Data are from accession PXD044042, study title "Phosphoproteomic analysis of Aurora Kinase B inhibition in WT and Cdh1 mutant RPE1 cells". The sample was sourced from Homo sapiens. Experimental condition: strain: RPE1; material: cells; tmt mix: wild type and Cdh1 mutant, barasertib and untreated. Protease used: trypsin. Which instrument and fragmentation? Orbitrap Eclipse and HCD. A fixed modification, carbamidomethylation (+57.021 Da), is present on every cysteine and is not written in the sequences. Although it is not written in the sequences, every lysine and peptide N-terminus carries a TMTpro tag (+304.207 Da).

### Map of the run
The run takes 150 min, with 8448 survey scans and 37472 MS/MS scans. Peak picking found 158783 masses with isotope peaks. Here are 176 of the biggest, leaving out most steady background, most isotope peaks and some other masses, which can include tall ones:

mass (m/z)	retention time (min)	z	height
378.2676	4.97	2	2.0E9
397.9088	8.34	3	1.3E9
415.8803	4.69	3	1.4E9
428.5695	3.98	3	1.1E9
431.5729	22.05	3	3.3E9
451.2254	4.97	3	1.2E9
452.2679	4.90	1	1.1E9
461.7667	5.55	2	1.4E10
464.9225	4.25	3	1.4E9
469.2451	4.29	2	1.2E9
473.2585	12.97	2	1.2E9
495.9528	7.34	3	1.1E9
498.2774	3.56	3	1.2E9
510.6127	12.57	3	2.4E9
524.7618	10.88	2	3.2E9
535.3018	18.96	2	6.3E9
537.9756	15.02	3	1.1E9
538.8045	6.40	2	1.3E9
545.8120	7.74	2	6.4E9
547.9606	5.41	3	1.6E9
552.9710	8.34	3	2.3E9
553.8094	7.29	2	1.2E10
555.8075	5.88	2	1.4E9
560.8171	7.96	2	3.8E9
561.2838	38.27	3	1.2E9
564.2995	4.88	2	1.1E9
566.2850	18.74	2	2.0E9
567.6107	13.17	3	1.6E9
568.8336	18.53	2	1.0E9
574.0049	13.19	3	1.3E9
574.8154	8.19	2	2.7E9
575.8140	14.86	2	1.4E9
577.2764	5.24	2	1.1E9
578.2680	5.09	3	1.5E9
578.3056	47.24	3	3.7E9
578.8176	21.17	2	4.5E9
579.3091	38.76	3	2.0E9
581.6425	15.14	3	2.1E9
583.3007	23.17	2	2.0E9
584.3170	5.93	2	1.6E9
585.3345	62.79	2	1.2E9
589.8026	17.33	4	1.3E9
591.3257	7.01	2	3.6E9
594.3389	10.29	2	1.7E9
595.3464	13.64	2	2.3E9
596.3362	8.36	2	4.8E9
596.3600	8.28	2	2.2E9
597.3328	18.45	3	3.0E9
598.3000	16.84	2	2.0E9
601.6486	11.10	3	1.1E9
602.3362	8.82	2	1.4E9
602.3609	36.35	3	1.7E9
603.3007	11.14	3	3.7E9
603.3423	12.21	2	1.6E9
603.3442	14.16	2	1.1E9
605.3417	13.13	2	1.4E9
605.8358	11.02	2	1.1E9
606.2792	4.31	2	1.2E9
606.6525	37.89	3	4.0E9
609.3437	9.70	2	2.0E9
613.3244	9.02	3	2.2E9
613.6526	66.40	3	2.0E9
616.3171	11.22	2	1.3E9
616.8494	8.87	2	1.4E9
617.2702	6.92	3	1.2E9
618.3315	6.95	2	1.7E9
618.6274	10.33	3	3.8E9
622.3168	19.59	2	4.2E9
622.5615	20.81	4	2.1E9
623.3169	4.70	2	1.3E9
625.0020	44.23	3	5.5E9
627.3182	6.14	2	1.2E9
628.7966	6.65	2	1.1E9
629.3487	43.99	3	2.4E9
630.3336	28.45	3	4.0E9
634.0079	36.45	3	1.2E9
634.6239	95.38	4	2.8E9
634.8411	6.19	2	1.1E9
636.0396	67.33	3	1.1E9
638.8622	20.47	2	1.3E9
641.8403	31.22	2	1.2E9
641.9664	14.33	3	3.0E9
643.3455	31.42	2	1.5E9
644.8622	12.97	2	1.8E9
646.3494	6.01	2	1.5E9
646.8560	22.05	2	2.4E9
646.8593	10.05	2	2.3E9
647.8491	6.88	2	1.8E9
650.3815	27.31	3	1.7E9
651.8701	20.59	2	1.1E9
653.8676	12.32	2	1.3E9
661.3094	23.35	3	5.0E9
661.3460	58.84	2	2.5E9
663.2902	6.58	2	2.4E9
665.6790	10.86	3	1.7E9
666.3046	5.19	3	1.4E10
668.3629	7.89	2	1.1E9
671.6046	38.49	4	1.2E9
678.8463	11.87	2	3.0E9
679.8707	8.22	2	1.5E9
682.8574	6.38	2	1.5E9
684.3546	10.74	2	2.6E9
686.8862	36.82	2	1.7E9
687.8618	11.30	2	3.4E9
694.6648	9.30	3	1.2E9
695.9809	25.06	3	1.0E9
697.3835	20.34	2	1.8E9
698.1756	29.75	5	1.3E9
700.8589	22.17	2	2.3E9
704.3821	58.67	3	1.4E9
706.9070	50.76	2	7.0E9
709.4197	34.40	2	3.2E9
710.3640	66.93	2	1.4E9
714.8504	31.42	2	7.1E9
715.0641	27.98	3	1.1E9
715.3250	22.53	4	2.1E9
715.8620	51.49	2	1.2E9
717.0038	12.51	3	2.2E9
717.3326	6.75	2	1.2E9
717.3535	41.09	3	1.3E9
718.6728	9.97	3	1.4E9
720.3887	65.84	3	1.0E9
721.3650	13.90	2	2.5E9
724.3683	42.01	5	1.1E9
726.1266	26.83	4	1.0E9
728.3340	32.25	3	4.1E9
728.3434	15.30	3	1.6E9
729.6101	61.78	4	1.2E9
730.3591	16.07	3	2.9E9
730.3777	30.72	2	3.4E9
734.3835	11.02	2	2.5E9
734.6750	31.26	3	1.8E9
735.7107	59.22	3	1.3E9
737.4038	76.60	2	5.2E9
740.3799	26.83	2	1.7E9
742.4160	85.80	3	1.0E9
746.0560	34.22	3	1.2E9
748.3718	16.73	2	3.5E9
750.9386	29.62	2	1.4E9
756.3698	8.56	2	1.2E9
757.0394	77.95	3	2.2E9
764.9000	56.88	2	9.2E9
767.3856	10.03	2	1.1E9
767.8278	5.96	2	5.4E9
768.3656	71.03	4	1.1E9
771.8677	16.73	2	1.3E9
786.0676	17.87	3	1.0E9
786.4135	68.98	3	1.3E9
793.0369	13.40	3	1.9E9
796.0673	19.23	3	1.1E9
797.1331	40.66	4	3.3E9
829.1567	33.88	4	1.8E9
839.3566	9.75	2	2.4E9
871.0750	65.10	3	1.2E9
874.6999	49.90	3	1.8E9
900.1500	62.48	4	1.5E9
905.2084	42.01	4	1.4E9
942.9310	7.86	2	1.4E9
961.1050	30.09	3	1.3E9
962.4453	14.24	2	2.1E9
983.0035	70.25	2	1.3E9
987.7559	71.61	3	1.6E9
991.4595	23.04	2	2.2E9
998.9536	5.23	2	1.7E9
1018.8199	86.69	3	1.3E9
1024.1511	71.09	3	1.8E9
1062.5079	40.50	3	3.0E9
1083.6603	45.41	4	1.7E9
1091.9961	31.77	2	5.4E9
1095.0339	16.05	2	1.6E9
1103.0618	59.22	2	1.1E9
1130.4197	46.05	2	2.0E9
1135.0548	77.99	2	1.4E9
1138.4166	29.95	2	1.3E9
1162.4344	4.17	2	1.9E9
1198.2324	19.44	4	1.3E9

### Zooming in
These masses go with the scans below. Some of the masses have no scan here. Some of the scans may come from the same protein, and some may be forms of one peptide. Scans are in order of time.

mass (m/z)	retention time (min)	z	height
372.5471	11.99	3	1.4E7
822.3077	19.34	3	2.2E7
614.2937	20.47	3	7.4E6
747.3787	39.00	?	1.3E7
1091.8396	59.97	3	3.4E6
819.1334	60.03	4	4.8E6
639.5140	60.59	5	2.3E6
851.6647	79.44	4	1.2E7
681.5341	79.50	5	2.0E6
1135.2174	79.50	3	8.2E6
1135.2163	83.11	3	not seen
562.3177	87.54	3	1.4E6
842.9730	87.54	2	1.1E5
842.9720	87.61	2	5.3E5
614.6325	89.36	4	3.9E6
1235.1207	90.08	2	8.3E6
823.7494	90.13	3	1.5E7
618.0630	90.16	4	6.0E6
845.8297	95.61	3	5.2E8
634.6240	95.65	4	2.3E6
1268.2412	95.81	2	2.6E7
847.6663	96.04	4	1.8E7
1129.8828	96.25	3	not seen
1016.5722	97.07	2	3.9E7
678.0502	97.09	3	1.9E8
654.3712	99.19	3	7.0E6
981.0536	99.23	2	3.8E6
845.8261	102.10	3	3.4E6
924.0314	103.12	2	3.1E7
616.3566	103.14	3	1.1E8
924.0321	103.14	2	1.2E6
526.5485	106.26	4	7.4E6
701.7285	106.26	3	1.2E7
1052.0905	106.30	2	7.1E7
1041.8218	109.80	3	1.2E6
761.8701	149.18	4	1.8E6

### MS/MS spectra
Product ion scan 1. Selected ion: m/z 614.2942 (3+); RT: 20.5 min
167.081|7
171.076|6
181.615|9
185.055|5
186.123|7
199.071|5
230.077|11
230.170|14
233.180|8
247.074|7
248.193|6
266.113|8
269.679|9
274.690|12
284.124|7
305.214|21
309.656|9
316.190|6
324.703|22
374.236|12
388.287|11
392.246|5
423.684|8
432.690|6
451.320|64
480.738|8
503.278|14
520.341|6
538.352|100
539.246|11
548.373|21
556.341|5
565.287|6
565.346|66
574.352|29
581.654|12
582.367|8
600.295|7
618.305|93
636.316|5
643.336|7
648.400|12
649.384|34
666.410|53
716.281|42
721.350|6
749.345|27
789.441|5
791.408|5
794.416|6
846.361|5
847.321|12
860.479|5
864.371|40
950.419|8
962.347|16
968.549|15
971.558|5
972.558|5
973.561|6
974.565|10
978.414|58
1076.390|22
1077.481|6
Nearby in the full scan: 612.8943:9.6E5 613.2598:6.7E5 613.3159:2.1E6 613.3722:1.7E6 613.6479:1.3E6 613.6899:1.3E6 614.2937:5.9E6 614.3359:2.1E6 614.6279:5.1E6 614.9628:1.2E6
Peaks accounted for:
451.320  y1
538.352  y2
269.679  y2++
666.410  y3
716.281  b3
847.321  b4
962.347  b5
1076.390  b6
520.341  y2-H2O
648.400  y3-H2O
649.384  y3-NH3
324.703  y3-H2O++
374.236  y4-H2O++
503.278  b2-H3PO4
618.305  b3-H3PO4
749.345  b4-H3PO4
864.371  b5-H3PO4
978.414  b6-H3PO4
1077.481  b7-H3PO4
230.077  int DN
247.074  int DM
305.214  tag ion
Sequence: S[+79.9663]EDMDNVQSK
ID confidence: firm
Lower-ranked matches: none in contention
Protein: Activating transcription factor 7-interacting protein 1 (ATF7IP, Q6VMQ6)

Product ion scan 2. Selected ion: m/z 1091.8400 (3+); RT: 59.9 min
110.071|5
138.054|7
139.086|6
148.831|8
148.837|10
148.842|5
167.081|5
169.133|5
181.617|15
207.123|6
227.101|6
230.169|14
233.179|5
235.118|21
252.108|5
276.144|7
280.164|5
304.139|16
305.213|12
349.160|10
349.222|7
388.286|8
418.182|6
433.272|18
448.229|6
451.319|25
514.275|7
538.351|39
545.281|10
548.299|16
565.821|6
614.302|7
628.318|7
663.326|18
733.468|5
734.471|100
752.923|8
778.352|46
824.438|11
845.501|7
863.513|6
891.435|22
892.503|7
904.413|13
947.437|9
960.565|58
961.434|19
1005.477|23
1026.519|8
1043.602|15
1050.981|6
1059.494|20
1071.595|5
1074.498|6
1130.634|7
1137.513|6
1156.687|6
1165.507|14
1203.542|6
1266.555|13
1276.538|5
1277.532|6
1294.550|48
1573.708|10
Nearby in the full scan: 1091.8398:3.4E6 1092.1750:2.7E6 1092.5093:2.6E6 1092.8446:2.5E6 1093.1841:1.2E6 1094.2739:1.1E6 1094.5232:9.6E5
Peaks accounted for:
451.319  y1
538.351  y2
734.471  y4
863.513  y5
960.565  y6
433.272  b1
548.299  b2
663.326  b3
778.352  b4
891.435  b5
1005.477  b6
1165.507  b7
1294.550  b8
845.501  y5-H2O
1043.602  y7-H3PO4
1156.687  y8-H3PO4
752.923  y11-H3PO4++
1276.538  b8-H2O
1277.532  b8-NH3
1573.708  b11-H3PO4
904.413  b13-H3PO4++
961.434  b14-H3PO4++
1137.513  a7
1266.555  a8
207.123  int PH-CO
227.101  int EP
235.118  int PH
252.108  int HN
349.160  int PHN
110.071  immonium H
305.213  tag ion
Sequence: QDDDLNCEPLS[+79.9663]PHNIT[+79.9663]PEPVSK
ID confidence: firm
Lower-ranked matches: none in contention
Protein: Activating transcription factor 7-interacting protein 1 (ATF7IP, Q6VMQ6)

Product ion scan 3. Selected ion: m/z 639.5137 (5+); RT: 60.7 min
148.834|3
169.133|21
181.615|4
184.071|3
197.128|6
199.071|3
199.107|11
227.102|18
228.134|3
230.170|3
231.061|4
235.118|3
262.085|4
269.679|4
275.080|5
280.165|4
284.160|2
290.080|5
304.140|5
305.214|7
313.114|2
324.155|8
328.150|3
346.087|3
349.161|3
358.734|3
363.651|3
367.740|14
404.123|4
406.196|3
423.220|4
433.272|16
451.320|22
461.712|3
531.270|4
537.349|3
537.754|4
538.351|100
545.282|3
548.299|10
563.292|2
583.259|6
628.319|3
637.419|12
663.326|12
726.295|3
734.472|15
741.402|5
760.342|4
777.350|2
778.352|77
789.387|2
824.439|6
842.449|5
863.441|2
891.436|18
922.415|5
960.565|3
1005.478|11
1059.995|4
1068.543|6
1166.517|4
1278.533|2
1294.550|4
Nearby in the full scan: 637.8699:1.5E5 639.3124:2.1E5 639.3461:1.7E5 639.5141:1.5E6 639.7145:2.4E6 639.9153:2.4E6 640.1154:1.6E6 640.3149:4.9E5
Relative to scan 2, the neutral mass is about 79.97 Da lighter. The peaks in common include scan 2's b4, b5, b6, b8, y1, y2, y4 and y6.
Peaks accounted for:
451.320  y1
538.351  y2
269.679  y2++
637.419  y3
734.472  y4
367.740  y4++
960.565  y6
433.272  b1
548.299  b2
663.326  b3
778.352  b4
891.436  b5
1005.478  b6
1294.550  b8
358.734  y4-H2O++
531.270  b2-NH3
760.342  b4-H2O
863.441  a5
169.133  int PV-CO
197.128  int PV
199.107  int TP
227.102  int EP
228.134  int LN
231.061  int DD
235.118  int PH
262.085  int CE-CO
275.080  int NC
284.160  int PVS
290.080  int CE
324.155  int PEP
328.150  int TPE
346.087  int DDD
349.161  int PHN
404.123  int NCE
423.220  int PEPV
563.292  int PHNIT
726.295  int PLS[+79.9663]PHN
305.214  tag ion
Sequence: QDDDLNCEPLS[+79.9663]PHNITPEPVSK
ID confidence: tentative
Lower-ranked matches: QDDDLNCEPLSPHNIT[+79.9663]PEPVSK - tentative
Protein: Activating transcription factor 7-interacting protein 1 (ATF7IP, Q6VMQ6)

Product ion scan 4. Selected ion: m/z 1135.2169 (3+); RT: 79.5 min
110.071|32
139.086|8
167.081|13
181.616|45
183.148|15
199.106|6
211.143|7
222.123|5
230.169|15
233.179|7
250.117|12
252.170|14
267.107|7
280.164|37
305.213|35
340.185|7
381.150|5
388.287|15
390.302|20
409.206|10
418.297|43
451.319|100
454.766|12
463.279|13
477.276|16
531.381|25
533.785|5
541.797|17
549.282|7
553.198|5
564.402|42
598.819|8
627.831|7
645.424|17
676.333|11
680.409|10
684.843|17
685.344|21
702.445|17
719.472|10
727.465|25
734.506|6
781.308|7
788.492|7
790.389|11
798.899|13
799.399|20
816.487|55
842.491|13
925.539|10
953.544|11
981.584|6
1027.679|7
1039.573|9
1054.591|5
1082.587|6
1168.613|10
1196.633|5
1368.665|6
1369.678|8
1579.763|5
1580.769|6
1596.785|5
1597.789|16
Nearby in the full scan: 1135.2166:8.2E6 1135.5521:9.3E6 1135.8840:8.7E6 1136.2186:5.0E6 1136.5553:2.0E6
Peaks accounted for:
451.319  y1
564.402  y2
727.465  y3
842.491  y4
418.297  b1
531.381  b2
645.424  b3
702.445  b4
816.487  b5
953.544  b6
477.276  b6++
1082.587  b7
541.797  b7++
1196.633  b8
598.819  b8++
684.843  b10++
1596.785  b12
798.899  b12++
1039.573  y6-CH4SO
1168.613  y7-CH4SO
676.333  b10-NH3++
1579.763  b12-NH3
790.389  b12-NH3++
390.302  a1
788.492  a5
1054.591  a7
183.148  int PL-CO
199.106  int PT
211.143  int PL
267.107  int HE
340.185  int PLE
381.150  int NHE
110.071  immonium H
305.213  tag ion
685.344  b10++ iso1
799.399  b12++ iso1
1580.769  b12-NH3 iso1
Sequence: LLNGNHENGDLDPTS[+79.9663]PLENM[+15.9949]DYIK
ID confidence: good
Lower-ranked matches: LLNGNHENGDLDPT[+79.9663]SPLENM[+15.9949]DYIK - speculative
Protein: Activating transcription factor 7-interacting protein 1 (ATF7IP, Q6VMQ6)

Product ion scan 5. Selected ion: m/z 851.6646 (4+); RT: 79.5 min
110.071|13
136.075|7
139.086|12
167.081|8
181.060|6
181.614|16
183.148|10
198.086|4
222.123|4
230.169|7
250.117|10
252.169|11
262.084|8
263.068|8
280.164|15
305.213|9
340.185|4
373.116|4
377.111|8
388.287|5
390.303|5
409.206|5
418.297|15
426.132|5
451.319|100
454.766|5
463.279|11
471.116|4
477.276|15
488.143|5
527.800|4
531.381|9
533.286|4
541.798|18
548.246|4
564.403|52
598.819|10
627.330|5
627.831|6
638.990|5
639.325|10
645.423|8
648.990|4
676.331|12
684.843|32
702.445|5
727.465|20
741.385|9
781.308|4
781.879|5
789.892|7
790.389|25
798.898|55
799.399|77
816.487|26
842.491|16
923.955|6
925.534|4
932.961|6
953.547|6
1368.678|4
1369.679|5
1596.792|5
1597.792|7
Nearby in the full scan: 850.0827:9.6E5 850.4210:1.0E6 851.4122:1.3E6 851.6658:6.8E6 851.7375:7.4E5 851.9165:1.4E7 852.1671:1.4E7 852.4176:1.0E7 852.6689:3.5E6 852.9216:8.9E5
Same neutral mass as scan 4, in a different charge state and at about the same time. Recurring here: scan 4's b8++, b10++, b12, b12++, y1, y2, y3 and y4.
Peaks accounted for:
451.319  y1
564.403  y2
727.465  y3
842.491  y4
418.297  b1
531.381  b2
645.423  b3
702.445  b4
816.487  b5
953.547  b6
477.276  b6++
541.798  b7++
598.819  b8++
627.330  b9++
1368.678  b10
684.843  b10++
741.385  b11++
1596.792  b12
798.898  b12++
925.534  y5-CH4SO
533.286  b7-NH3++
676.331  b10-NH3++
789.892  b12-H2O++
790.389  b12-NH3++
390.303  a1
262.084  int NM[+15.9949]
263.068  int M[+15.9949]D
340.185  int PLE
377.111  int NM[+15.9949]D
426.132  int M[+15.9949]DY
110.071  immonium H
136.075  immonium Y
305.213  tag ion
627.831  b9++ iso1
799.399  b12++ iso1
1369.679  b10 iso1
1597.792  b12 iso1
Sequence: LLNGNHENGDLDPTS[+79.9663]PLENM[+15.9949]DYIK
ID confidence: good
Lower-ranked matches: LLNGNHENGDLDPT[+79.9663]SPLENM[+15.9949]DYIK - speculative
Protein: Activating transcription factor 7-interacting protein 1 (ATF7IP, Q6VMQ6)

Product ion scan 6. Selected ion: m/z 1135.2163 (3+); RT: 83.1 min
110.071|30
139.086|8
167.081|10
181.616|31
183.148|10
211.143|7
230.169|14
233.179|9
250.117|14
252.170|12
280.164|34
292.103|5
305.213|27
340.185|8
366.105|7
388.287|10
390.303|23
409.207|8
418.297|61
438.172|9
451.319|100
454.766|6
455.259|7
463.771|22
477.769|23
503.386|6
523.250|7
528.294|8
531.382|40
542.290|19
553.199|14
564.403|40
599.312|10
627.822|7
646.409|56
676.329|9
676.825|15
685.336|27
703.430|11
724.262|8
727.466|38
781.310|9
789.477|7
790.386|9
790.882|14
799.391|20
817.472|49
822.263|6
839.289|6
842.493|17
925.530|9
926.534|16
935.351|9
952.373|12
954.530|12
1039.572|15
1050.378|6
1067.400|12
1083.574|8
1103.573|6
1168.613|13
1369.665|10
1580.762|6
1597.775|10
The same precursor as scan 4, but 4 min later. Shared peaks include scan 4's b1, b2, y1, y2, y3 and y4.
Peaks accounted for:
451.319  y1
564.403  y2
727.466  y3
842.493  y4
1103.573  y6
418.297  b1
531.382  b2
925.530  y5-CH4SO
1039.572  y6-CH4SO
1168.613  y7-CH4SO
676.329  b10-NH3++
790.386  b12-NH3++
390.303  a1
503.386  a2
340.185  int PLE
366.105  int PTS[+79.9663]
438.172  int GNHE
110.071  immonium H
305.213  tag ion
790.882  b12-NH3++ iso1
Sequence: LLNGNHENGDLDPTS[+79.9663]PLENM[+15.9949]DYIK
ID confidence: fair
Lower-ranked matches: LLNGNHENGDLDPT[+79.9663]SPLENM[+15.9949]DYIK - speculative
Protein: Activating transcription factor 7-interacting protein 1 (ATF7IP, Q6VMQ6)

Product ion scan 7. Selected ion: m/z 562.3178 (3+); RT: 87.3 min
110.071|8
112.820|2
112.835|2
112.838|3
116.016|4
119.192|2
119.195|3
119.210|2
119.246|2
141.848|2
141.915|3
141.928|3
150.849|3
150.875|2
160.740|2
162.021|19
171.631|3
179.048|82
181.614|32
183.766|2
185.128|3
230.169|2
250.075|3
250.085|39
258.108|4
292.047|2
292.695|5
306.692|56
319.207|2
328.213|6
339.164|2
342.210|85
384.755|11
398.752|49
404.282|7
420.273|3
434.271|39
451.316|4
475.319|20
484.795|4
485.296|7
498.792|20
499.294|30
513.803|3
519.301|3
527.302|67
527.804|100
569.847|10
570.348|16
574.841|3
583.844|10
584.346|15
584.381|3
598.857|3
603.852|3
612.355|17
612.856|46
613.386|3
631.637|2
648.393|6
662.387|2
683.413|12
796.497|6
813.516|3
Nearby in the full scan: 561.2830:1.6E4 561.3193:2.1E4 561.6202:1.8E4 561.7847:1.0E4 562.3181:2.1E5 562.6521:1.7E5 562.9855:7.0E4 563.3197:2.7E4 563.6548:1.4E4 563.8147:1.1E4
Peaks accounted for:
179.048  y1
250.085  y2
404.282  b1
475.319  b2
306.692  b3++
683.413  b4
342.210  b4++
796.497  b5
398.752  b5++
434.271  b6++
498.792  b7++
527.302  b8++
583.844  b9++
612.355  b10++
574.841  b9-H2O++
584.381  a3
185.128  int AL
258.108  int AEG
110.071  immonium H
Sequence: VAHALAEGLGVIAC
ID confidence: firm
Lower-ranked matches: none in contention
Protein: Triosephosphate isomerase (TPI1, P60174)

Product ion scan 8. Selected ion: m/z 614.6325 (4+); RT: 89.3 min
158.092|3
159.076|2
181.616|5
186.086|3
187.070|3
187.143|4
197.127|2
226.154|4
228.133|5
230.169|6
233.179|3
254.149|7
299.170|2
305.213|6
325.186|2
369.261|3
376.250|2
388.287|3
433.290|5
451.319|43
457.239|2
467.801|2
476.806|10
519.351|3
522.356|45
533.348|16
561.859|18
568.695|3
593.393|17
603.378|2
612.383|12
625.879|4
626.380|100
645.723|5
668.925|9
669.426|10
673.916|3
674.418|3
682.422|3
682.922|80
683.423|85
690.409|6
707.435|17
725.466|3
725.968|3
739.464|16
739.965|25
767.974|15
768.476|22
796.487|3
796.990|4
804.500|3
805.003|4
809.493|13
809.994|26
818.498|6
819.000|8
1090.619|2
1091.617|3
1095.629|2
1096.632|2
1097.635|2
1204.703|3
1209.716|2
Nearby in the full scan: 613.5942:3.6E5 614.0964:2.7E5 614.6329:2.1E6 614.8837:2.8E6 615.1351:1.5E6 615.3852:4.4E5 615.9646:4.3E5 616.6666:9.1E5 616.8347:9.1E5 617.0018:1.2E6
Peaks accounted for:
451.319  y1
522.356  y2
593.393  y3
707.435  y4
369.261  b1++
433.290  b2++
476.806  b3++
533.348  b4++
561.859  b5++
626.380  b6++
682.922  b7++
739.464  b8++
767.974  b9++
818.498  b10++
690.409  y4-NH3
467.801  b3-H2O++
673.916  b7-H2O++
809.493  b10-H2O++
158.092  int NA-CO
159.076  int GT
186.086  int NA
187.070  int GE
228.133  int LN
299.170  int LNA
305.213  tag ion
674.418  b7-H2O++ iso1
683.423  b7++ iso1
739.965  b8++ iso1
768.476  b9++ iso1
809.994  b10-H2O++ iso1
819.000  b10++ iso1
Sequence: KQSLGELIGTLNAAK
ID confidence: firm
Lower-ranked matches: none in contention
Protein: Triosephosphate isomerase (TPI1, P60174)

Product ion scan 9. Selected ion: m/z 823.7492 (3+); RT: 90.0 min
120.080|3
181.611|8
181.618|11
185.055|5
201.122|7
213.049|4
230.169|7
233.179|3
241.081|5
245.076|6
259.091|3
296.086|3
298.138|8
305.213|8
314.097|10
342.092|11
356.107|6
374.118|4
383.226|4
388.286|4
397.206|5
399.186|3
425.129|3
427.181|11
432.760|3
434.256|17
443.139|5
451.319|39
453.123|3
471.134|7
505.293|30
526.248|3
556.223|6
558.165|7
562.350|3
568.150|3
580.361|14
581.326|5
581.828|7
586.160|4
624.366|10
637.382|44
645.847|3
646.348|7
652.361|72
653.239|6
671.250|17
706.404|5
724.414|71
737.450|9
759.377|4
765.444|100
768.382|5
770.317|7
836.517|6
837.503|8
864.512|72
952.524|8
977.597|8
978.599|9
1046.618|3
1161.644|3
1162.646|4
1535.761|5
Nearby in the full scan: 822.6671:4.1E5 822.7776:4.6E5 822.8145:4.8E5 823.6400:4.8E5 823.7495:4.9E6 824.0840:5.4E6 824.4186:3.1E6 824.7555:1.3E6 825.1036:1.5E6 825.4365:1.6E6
Peaks accounted for:
451.319  y1
580.361  y2
637.382  y3
724.414  y4
837.503  y5
952.524  y6
434.256  b1
505.293  b2
652.361  b3
765.444  b4
864.512  b5
977.597  b6
562.350  y2-H2O
706.404  y4-H2O
1046.618  b7-H3PO4
1161.644  b8-H3PO4
624.366  a3
737.450  a4
836.517  a5
201.122  int IS
241.081  int EE-H2O
245.076  int DE
259.091  int EE
356.107  int DEE-H2O
374.118  int DEE
120.080  immonium F
305.213  tag ion
978.599  b6 iso1
1162.646  b8-H3PO4 iso1
Sequence: EAFLVLS[+79.9663]DEEDISGEK
ID confidence: firm
Lower-ranked matches: none in contention
Protein: Activating transcription factor 7-interacting protein 1 (ATF7IP, Q6VMQ6)

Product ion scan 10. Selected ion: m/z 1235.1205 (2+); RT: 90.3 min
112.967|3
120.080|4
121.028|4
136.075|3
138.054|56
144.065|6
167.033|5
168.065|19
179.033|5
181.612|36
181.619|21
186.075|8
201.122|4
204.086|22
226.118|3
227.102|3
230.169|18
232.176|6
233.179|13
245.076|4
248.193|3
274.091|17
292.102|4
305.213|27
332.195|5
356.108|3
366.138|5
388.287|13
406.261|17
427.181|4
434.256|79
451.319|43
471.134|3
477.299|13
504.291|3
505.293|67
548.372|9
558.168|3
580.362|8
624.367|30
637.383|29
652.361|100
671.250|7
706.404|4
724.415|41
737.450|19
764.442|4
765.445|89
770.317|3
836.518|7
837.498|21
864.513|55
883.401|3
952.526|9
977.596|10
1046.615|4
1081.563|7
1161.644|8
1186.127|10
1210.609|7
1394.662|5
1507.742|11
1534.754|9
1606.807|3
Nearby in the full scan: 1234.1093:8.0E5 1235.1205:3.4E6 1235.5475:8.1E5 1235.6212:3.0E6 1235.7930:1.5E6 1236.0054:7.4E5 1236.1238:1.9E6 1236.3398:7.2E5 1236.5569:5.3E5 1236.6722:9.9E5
The same neutral mass as scan 9, in a different charge state and at about the same time. The peaks in common include scan 9's b5, b6, y1, y2, y3, y4, y5 and y6.
Peaks accounted for:
451.319  y1
580.362  y2
637.383  y3
724.415  y4
837.498  y5
952.526  y6
1081.563  y7
1210.609  y8
434.256  b1
505.293  b2
652.361  b3
765.445  b4
864.513  b5
977.596  b6
706.404  y4-H2O
1394.662  y10-H3PO4
1507.742  y11-H3PO4
1606.807  y12-H3PO4
1046.615  b7-H3PO4
1161.644  b8-H3PO4
1534.754  b11-H3PO4
406.261  a1
477.299  a2
624.367  a3
737.450  a4
836.518  a5
1186.127  prec-H3PO4++
201.122  int IS
245.076  int DE
332.195  int AFL
120.080  immonium F
305.213  tag ion
Sequence: EAFLVLS[+79.9663]DEEDISGEK
ID confidence: firm
Lower-ranked matches: none in contention
Protein: Activating transcription factor 7-interacting protein 1 (ATF7IP, Q6VMQ6)

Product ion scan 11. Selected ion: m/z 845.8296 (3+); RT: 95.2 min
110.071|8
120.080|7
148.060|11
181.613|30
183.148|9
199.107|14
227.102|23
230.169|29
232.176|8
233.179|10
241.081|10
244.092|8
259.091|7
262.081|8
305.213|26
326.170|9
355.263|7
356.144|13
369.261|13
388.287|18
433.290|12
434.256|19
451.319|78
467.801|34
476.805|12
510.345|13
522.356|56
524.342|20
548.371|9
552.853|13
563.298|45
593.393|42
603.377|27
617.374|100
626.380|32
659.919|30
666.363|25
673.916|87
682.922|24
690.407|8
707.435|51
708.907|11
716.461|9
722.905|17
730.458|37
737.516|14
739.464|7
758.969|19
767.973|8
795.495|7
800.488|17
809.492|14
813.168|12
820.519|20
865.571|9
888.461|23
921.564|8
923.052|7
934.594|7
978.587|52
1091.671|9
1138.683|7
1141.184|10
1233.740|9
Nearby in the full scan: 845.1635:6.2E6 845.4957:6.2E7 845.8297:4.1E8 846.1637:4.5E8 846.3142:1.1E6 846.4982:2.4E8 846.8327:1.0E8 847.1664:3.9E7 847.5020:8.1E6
Compared with scan 8, this peptide measures about 79.97 Da heavier. The peaks in common include that scan's b1++, b2++, y1, y2, y3 and y4. Shifted by that mass, divided by the ion's charge: scan 8's b6++ to 666.363, b7++ to 722.905.
Peaks accounted for:
451.319  y1
522.356  y2
593.393  y3
707.435  y4
820.519  y5
921.564  y6
978.587  y7
1091.671  y8
737.516  b1
369.261  b1++
865.571  b2
433.290  b2++
666.363  b6++
722.905  b7++
690.407  y4-NH3
934.594  b3-H3PO4
467.801  b3-H3PO4++
524.342  b4-H3PO4++
552.853  b5-H3PO4++
1233.740  b6-H3PO4
617.374  b6-H3PO4++
673.916  b7-H3PO4++
730.458  b8-H3PO4++
758.969  b9-H3PO4++
809.492  b10-H3PO4++
923.052  b12-H3PO4++
813.168  prec-H3PO4+++
305.213  tag ion
Sequence: KQS[+79.9663]LGELIGTLNAAK
ID confidence: firm
Lower-ranked matches: none in contention
Protein: Triosephosphate isomerase (TPI1, P60174)

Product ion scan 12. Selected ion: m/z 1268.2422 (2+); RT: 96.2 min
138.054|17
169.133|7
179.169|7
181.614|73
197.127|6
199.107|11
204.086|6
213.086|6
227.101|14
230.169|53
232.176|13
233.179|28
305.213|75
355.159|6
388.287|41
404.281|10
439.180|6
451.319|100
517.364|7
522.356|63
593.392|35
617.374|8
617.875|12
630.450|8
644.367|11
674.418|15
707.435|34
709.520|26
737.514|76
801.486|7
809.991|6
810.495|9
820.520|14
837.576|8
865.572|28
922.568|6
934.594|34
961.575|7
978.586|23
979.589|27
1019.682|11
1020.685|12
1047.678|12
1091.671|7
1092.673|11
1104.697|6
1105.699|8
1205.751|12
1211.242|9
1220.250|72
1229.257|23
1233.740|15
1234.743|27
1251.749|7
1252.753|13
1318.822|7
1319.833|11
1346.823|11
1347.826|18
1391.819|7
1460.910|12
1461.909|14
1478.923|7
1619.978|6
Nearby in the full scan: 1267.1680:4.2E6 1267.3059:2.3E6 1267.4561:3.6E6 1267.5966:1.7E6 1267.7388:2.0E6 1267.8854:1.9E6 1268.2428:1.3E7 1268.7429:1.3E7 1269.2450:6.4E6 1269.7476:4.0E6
The same neutral mass as scan 11, at another charge. The peaks in common include scan 11's b2, y1, y2, y3, y4, y5, y7 and y8.
Peaks accounted for:
451.319  y1
522.356  y2
593.392  y3
707.435  y4
820.520  y5
978.586  y7
1091.671  y8
737.514  b1
865.572  b2
934.594  b3-H3PO4
1047.678  b4-H3PO4
1104.697  b5-H3PO4
1233.740  b6-H3PO4
1346.823  b7-H3PO4
709.520  a1
837.576  a2
305.213  tag ion
979.589  y7 iso1
1105.699  b5-H3PO4 iso1
1347.826  b7-H3PO4 iso1
Sequence: KQS[+79.9663]LGELIGTLNAAK
ID confidence: firm
Lower-ranked matches: none in contention
Protein: Triosephosphate isomerase (TPI1, P60174)

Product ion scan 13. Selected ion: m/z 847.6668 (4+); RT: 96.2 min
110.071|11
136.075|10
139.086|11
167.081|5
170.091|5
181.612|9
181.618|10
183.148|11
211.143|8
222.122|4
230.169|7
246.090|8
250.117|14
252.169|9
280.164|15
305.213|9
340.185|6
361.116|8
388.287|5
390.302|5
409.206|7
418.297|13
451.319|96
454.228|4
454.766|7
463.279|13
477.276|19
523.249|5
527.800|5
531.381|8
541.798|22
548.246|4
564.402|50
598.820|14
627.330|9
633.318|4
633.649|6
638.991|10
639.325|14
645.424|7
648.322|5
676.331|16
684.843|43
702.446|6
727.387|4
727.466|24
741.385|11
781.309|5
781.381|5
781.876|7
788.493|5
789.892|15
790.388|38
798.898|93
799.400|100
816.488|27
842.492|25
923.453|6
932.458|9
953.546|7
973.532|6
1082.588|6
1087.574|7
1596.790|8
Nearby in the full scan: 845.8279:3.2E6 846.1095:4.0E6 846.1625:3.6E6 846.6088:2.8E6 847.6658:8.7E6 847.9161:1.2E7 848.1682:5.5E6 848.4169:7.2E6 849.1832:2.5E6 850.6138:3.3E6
Compared with scan 4, this peptide measures about 15.99 Da lighter. Recurring here: that scan's b8++, b10++, b12, b12++, y1, y2, y3 and y4.
Peaks accounted for:
451.319  y1
564.402  y2
727.466  y3
842.492  y4
973.532  y5
1087.574  y6
418.297  b1
531.381  b2
645.424  b3
702.446  b4
816.488  b5
953.546  b6
477.276  b6++
1082.588  b7
541.798  b7++
598.820  b8++
627.330  b9++
684.843  b10++
741.385  b11++
1596.790  b12
798.898  b12++
676.331  b10-NH3++
789.892  b12-H2O++
790.388  b12-NH3++
932.458  b15-H3PO4++
390.302  a1
788.493  a5
183.148  int PL-CO
211.143  int PL
246.090  int NM
340.185  int PLE
361.116  int NMD
454.228  int PLEN
110.071  immonium H
136.075  immonium Y
305.213  tag ion
799.400  b12++ iso1
Sequence: LLNGNHENGDLDPTS[+79.9663]PLENMDYIK
ID confidence: good
Lower-ranked matches: LLNGNHENGDLDPT[+79.9663]SPLENMDYIK - speculative
Protein: Activating transcription factor 7-interacting protein 1 (ATF7IP, Q6VMQ6)

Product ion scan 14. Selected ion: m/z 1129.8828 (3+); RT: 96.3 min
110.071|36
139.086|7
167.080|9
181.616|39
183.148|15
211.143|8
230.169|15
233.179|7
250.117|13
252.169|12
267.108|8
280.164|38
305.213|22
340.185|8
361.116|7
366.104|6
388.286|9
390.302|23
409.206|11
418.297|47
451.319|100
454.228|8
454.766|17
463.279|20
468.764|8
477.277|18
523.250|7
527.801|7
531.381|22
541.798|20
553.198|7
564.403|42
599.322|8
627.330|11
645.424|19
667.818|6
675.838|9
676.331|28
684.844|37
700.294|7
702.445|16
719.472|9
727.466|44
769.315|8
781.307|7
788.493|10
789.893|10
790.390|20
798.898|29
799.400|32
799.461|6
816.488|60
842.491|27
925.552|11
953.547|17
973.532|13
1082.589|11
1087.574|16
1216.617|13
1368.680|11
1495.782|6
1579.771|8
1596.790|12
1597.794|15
Same neutral mass as scan 13, in a different charge state and at about the same time. Recurring here: that scan's b12, b12++, y1, y2, y3, y4, y5 and y6.
Peaks accounted for:
451.319  y1
564.403  y2
727.466  y3
842.491  y4
973.532  y5
1087.574  y6
1216.617  y7
418.297  b1
531.381  b2
645.424  b3
702.445  b4
816.488  b5
953.547  b6
477.277  b6++
1082.589  b7
541.798  b7++
627.330  b9++
1368.680  b10
684.844  b10++
1596.790  b12
798.898  b12++
1495.782  y10-H3PO4
799.461  b5-NH3
468.764  b6-NH3++
675.838  b10-H2O++
676.331  b10-NH3++
1579.771  b12-NH3
789.893  b12-H2O++
790.390  b12-NH3++
390.302  a1
788.493  a5
925.552  a6
183.148  int PL-CO
211.143  int PL
267.108  int HE
340.185  int PLE
361.116  int NMD
366.104  int PTS[+79.9663]
454.228  int PLEN
700.294  int PLENMD
110.071  immonium H
305.213  tag ion
799.400  b12++ iso1
1597.794  b12 iso1
Sequence: LLNGNHENGDLDPTS[+79.9663]PLENMDYIK
ID confidence: good
Lower-ranked matches: LLNGNHENGDLDPT[+79.9663]SPLENMDYIK - speculative
Protein: Activating transcription factor 7-interacting protein 1 (ATF7IP, Q6VMQ6)

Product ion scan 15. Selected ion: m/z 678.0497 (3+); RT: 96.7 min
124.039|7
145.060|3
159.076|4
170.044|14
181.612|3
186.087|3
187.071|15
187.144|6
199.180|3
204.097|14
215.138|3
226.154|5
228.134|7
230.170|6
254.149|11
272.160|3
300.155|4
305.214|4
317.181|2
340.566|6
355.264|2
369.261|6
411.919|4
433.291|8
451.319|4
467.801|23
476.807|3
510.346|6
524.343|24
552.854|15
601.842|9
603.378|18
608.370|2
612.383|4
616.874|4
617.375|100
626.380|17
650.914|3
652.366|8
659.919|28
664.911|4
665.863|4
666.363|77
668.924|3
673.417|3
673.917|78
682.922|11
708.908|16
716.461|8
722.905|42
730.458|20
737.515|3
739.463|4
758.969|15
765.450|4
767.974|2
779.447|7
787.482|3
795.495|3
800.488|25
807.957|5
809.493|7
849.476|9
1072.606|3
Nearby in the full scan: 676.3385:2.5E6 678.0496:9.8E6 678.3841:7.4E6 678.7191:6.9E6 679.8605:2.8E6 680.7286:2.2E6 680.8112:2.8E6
Compared with scan 11, the neutral mass is about 503.34 Da lighter. Recurring here: scan 11's b1, b1++, b2++, b6++ and b7++. Shifted by that mass: that scan's y4 to 204.097 (y2 here), y5 to 317.181 (y3 here).
Peaks accounted for:
204.097  y2
317.181  y3
737.515  b1
369.261  b1++
433.291  b2++
601.842  b5++
666.363  b6++
722.905  b7++
779.447  b8++
807.957  b9++
186.087  y2-H2O
187.071  y2-NH3
300.155  y3-NH3
467.801  b3-H3PO4++
524.343  b4-H3PO4++
552.854  b5-H3PO4++
617.375  b6-H3PO4++
673.917  b7-H3PO4++
730.458  b8-H3PO4++
758.969  b9-H3PO4++
809.493  b10-H3PO4++
849.476  b10-H2O++
159.076  int GT
187.144  int TL-CO
215.138  int TL
228.134  int LN
254.149  int IGT-H2O
272.160  int IGT
305.214  tag ion
Sequence: KQS[+79.9663]LGELIGTLNA
ID confidence: firm
Lower-ranked matches: none in contention
Protein: Triosephosphate isomerase (TPI1, P60174)

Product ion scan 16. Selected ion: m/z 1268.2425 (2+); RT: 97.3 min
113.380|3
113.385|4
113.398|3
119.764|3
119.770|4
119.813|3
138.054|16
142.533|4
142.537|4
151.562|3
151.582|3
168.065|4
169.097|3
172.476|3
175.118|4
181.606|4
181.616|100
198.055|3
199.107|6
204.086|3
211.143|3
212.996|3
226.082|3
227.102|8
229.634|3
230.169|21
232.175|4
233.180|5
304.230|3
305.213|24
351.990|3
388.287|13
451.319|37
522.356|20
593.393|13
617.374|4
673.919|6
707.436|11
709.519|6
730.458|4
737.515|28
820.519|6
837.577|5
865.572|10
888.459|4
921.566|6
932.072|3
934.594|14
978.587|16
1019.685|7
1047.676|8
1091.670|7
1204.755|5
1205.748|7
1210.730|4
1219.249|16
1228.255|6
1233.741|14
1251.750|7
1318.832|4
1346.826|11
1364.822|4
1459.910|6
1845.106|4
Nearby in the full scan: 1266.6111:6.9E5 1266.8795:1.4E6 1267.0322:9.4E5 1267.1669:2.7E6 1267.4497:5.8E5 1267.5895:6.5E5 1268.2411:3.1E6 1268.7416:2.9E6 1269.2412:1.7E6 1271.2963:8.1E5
Same precursor as scan 12. The peaks in common include that scan's b2, y1, y2, y3, y4, y5, y7 and y8.
Peaks accounted for:
451.319  y1
522.356  y2
593.393  y3
707.436  y4
820.519  y5
921.566  y6
978.587  y7
1091.670  y8
1204.755  y9
737.515  b1
865.572  b2
934.594  b3-H3PO4
1047.676  b4-H3PO4
1233.741  b6-H3PO4
1346.826  b7-H3PO4
673.919  b7-H3PO4++
1459.910  b8-H3PO4
730.458  b8-H3PO4++
1845.106  b12-H3PO4
709.519  a1
837.577  a2
1219.249  prec-H3PO4++
305.213  tag ion
1205.748  y9 iso1
Sequence: KQS[+79.9663]LGELIGTLNAAK
ID confidence: firm
Lower-ranked matches: none in contention
Protein: Triosephosphate isomerase (TPI1, P60174)

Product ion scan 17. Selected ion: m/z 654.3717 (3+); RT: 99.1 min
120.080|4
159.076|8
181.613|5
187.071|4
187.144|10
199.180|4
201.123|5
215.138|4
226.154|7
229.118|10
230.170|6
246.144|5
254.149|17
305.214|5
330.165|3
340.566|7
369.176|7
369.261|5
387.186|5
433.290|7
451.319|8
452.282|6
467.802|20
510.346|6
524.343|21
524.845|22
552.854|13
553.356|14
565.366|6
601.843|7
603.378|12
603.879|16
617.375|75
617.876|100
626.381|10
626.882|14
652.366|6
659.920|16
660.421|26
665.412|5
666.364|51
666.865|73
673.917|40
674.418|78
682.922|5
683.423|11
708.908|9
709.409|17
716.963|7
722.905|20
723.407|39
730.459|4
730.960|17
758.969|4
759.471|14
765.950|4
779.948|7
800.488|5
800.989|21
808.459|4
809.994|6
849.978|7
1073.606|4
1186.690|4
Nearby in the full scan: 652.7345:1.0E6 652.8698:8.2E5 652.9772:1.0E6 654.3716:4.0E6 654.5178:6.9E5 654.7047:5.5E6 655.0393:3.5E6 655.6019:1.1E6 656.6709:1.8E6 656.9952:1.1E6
Against scan 15, this peptide measures about 71.03 Da lighter. The peaks in common include that scan's b1++, b2++, b5++, b6++ and b7++. Shifted by that mass: scan 15's y3 to 246.144 (y2 here).
Peaks accounted for:
246.144  y2
369.261  b1++
433.290  b2++
601.843  b5++
666.364  b6++
722.905  b7++
229.118  y2-NH3
330.165  y3-NH3
387.186  y4-NH3
467.802  b3-H3PO4++
524.343  b4-H3PO4++
552.854  b5-H3PO4++
617.375  b6-H3PO4++
673.917  b7-H3PO4++
730.459  b8-H3PO4++
758.969  b9-H3PO4++
305.214  tag ion
524.845  b4-H3PO4++ iso1
553.356  b5-H3PO4++ iso1
617.876  b6-H3PO4++ iso1
666.865  b6++ iso1
Sequence: KQS[+79.9663]LGELIGTLN
ID confidence: firm
Lower-ranked matches: none in contention
Protein: Triosephosphate isomerase (TPI1, P60174)

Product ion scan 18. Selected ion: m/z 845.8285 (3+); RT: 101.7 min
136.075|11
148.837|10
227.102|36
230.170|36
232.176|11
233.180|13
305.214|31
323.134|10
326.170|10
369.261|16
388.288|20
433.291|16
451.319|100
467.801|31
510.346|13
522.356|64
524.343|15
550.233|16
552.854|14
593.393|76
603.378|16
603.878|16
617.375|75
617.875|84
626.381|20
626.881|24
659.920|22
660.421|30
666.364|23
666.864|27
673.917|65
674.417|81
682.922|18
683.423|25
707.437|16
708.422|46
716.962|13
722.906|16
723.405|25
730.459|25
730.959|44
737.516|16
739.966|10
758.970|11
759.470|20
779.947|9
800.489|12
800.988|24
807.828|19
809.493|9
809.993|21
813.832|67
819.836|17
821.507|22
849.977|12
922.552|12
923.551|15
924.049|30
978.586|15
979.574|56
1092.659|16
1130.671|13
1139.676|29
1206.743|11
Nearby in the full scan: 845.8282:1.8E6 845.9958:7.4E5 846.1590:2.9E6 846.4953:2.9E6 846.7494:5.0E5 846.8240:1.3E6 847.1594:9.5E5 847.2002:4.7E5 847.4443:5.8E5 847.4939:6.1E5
The same precursor as scan 11, but 7 min later. Recurring here: scan 11's b2++, b6++, b7++, y1, y2, y3, y4 and y7.
Peaks accounted for:
451.319  y1
522.356  y2
593.393  y3
707.437  y4
978.586  y7
737.516  b1
369.261  b1++
433.291  b2++
666.364  b6++
722.906  b7++
467.801  b3-H3PO4++
524.343  b4-H3PO4++
552.854  b5-H3PO4++
617.375  b6-H3PO4++
673.917  b7-H3PO4++
730.459  b8-H3PO4++
758.970  b9-H3PO4++
809.493  b10-H3PO4++
849.977  b10-NH3++
305.214  tag ion
617.875  b6-H3PO4++ iso1
666.864  b6++ iso1
674.417  b7-H3PO4++ iso1
723.405  b7++ iso1
730.959  b8-H3PO4++ iso1
759.470  b9-H3PO4++ iso1
Sequence: KQS[+79.9663]LGELIGTLNAAK
ID confidence: firm
Lower-ranked matches: none in contention
Protein: Triosephosphate isomerase (TPI1, P60174)

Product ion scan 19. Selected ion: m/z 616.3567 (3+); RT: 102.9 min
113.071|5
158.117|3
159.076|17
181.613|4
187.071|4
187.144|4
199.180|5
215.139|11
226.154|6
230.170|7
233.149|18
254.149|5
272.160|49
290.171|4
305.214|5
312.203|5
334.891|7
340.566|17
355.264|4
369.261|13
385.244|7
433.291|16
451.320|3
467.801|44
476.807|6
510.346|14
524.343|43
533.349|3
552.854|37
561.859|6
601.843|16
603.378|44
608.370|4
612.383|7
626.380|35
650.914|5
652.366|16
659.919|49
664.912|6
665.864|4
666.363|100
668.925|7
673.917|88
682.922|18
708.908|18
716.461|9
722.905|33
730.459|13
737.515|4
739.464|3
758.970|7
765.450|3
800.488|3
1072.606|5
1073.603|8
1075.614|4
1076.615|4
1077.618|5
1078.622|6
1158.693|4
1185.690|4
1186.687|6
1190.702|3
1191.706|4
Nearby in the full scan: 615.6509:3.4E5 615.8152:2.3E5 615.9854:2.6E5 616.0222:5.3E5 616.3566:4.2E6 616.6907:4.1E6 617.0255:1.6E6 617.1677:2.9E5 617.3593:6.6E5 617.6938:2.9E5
Against scan 17, this peptide measures about 114.04 Da lighter. Recurring here: scan 17's b1++, b2++, b5++, b6++ and b7++.
Peaks accounted for:
233.149  y2
290.171  y3
737.515  b1
369.261  b1++
433.291  b2++
601.843  b5++
666.363  b6++
722.905  b7++
215.139  y2-H2O
272.160  y3-H2O
385.244  y4-H2O
467.801  b3-H3PO4++
524.343  b4-H3PO4++
552.854  b5-H3PO4++
673.917  b7-H3PO4++
730.459  b8-H3PO4++
758.970  b9-H3PO4++
159.076  int GT
187.071  int GE
305.214  tag ion
Sequence: KQS[+79.9663]LGELIGTL
ID confidence: firm
Lower-ranked matches: none in contention
Protein: Triosephosphate isomerase (TPI1, P60174)

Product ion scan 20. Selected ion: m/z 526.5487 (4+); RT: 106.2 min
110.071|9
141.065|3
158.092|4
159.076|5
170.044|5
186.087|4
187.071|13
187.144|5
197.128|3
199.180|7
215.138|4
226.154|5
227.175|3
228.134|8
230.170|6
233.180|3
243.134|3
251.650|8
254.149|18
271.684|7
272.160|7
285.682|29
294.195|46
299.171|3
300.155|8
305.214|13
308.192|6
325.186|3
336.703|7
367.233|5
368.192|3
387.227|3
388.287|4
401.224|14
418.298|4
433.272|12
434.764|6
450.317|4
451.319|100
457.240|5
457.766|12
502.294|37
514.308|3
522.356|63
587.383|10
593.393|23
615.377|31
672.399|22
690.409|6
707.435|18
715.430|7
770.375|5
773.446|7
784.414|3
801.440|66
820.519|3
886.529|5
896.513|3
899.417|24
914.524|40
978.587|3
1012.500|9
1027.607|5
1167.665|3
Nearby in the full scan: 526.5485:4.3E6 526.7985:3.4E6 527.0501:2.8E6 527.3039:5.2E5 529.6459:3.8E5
Compared with scan 18, the neutral mass is about 432.30 Da lighter. Recurring here: that scan's y1, y2, y3, y4 and y7.
Peaks accounted for:
451.319  y1
522.356  y2
593.393  y3
707.435  y4
820.519  y5
978.587  y7
433.272  b1
770.375  b4
899.417  b5
1012.500  b6
690.409  y4-NH3
502.294  b2-H3PO4
615.377  b3-H3PO4
672.399  b4-H3PO4
801.440  b5-H3PO4
914.524  b6-H3PO4
1027.607  b7-H3PO4
141.065  int GT-H2O
158.092  int NA-CO
159.076  int GT
186.087  int NA
187.071  int GE
187.144  int TL-CO
197.128  int TL-H2O
199.180  int LI-CO
215.138  int TL
227.175  int LI
228.134  int LN
243.134  int EL
254.149  int IGT-H2O
272.160  int IGT
299.171  int LNA
300.155  int LGE
305.214  tag ion
Sequence: QS[+79.9663]LGELIGTLNAAK
ID confidence: firm
Lower-ranked matches: none in contention
Protein: Triosephosphate isomerase (TPI1, P60174)

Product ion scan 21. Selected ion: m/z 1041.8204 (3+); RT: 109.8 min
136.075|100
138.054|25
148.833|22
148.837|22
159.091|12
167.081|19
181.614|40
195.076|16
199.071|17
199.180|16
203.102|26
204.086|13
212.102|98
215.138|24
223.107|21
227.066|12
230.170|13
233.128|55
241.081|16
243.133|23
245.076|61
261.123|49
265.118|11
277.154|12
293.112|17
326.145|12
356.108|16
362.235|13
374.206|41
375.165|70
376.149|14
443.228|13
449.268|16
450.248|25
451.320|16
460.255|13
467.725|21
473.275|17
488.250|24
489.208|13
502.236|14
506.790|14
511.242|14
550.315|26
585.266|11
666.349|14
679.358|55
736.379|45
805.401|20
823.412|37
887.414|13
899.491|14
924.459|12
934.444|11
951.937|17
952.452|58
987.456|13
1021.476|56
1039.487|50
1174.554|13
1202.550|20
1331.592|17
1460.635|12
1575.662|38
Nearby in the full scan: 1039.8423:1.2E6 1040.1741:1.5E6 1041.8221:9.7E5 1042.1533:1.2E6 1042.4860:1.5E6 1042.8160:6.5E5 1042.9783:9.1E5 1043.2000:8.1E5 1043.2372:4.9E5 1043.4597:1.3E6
Peaks accounted for:
362.235  b1
449.268  b2
550.315  b3
679.358  b4
736.379  b5
823.412  b6
952.452  b7
1039.487  b8
1202.550  b9
1331.592  b10
1460.635  b11
1575.662  b12
245.076  y2-H2O
805.401  b6-H2O
934.444  b7-H2O
1021.476  b8-H2O
924.459  a7
1174.554  a9
326.145  int NPN
374.206  int PYL
375.165  int PNY
376.149  int DPY
473.275  int PYLV
488.250  int PNYL
489.208  int NPNY
136.075  immonium Y
Sequence: GSTEGSESYEEDPYLVVNPNYLLED
ID confidence: firm
Lower-ranked matches: none in contention
Protein: DNA replication licensing factor MCM6 (MCM6, Q14566)

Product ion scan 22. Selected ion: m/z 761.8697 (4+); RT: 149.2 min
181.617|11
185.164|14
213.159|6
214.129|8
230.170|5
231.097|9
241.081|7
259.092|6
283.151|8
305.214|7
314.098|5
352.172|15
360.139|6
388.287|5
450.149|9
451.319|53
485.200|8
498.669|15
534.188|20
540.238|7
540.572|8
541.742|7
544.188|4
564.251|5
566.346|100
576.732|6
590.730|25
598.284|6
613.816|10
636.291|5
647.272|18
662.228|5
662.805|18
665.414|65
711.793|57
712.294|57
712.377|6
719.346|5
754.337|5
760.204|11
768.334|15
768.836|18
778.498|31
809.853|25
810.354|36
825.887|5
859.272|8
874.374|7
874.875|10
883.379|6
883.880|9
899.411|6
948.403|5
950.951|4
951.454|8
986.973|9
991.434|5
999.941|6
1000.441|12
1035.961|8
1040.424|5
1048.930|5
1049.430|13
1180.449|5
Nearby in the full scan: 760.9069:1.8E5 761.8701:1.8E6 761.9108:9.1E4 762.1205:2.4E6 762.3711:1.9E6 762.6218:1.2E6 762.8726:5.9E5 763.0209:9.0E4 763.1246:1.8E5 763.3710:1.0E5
Peaks accounted for: none made
Sequence: none found

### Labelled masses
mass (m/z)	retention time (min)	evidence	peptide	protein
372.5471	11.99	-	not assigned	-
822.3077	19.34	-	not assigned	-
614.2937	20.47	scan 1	S[+79.9663]EDMDNVQSK	ATF7IP
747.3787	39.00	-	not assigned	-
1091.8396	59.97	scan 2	QDDDLNCEPLS[+79.9663]PHNIT[+79.9663]PEPVSK	ATF7IP
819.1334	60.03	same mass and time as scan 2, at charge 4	QDDDLNCEPLS[+79.9663]PHNIT[+79.9663]PEPVSK	ATF7IP
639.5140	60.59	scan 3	QDDDLNCEPLS[+79.9663]PHNITPEPVSK (site uncertain)	ATF7IP
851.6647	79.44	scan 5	LLNGNHENGDLDPTS[+79.9663]PLENM[+15.9949]DYIK (site uncertain)	ATF7IP
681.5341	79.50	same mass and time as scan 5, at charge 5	LLNGNHENGDLDPTS[+79.9663]PLENM[+15.9949]DYIK (site uncertain)	ATF7IP
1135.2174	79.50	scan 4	LLNGNHENGDLDPTS[+79.9663]PLENM[+15.9949]DYIK (site uncertain)	ATF7IP
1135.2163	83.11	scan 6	LLNGNHENGDLDPTS[+79.9663]PLENM[+15.9949]DYIK (site uncertain)	ATF7IP
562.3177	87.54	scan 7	VAHALAEGLGVIAC	TPI1
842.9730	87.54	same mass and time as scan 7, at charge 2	VAHALAEGLGVIAC	TPI1
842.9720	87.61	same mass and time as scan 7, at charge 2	VAHALAEGLGVIAC	TPI1
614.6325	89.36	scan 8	KQSLGELIGTLNAAK	TPI1
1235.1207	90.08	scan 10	EAFLVLS[+79.9663]DEEDISGEK	ATF7IP
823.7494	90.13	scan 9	EAFLVLS[+79.9663]DEEDISGEK	ATF7IP
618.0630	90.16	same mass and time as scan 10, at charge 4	EAFLVLS[+79.9663]DEEDISGEK	ATF7IP
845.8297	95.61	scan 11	KQS[+79.9663]LGELIGTLNAAK	TPI1
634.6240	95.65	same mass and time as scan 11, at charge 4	KQS[+79.9663]LGELIGTLNAAK	TPI1
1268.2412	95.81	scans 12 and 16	KQS[+79.9663]LGELIGTLNAAK	TPI1
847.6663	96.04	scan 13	LLNGNHENGDLDPTS[+79.9663]PLENMDYIK (site uncertain)	ATF7IP
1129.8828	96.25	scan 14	LLNGNHENGDLDPTS[+79.9663]PLENMDYIK (site uncertain)	ATF7IP
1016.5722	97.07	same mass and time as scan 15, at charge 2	KQS[+79.9663]LGELIGTLNA	TPI1
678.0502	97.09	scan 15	KQS[+79.9663]LGELIGTLNA	TPI1
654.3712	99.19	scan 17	KQS[+79.9663]LGELIGTLN	TPI1
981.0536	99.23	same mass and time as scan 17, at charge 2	KQS[+79.9663]LGELIGTLN	TPI1
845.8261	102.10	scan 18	KQS[+79.9663]LGELIGTLNAAK	TPI1
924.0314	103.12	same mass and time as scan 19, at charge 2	KQS[+79.9663]LGELIGTL	TPI1
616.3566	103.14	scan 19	KQS[+79.9663]LGELIGTL	TPI1
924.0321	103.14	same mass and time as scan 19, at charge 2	KQS[+79.9663]LGELIGTL	TPI1
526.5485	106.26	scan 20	QS[+79.9663]LGELIGTLNAAK	TPI1
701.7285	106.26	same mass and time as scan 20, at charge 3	QS[+79.9663]LGELIGTLNAAK	TPI1
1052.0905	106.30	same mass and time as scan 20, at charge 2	QS[+79.9663]LGELIGTLNAAK	TPI1
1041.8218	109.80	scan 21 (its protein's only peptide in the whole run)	GSTEGSESYEEDPYLVVNPNYLLED	MCM6 (rests on one peptide)
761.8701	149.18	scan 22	not assigned	-

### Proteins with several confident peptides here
- Scans 1, 2, 3, 4, 5, 6, 9, 10, 13 and 14: 4 peptides of Activating transcription factor 7-interacting protein 1 (ATF7IP, Q6VMQ6). These scans cover residues 43-66, 103-124, 490-505 and 559-568 of its 1270 residues.
- Scans 7, 8, 11, 12, 15, 16, 17, 18, 19 and 20: 6 peptides of Triosephosphate isomerase (TPI1, P60174). These scans cover residues 19-33 and 114-127 of its 249 residues.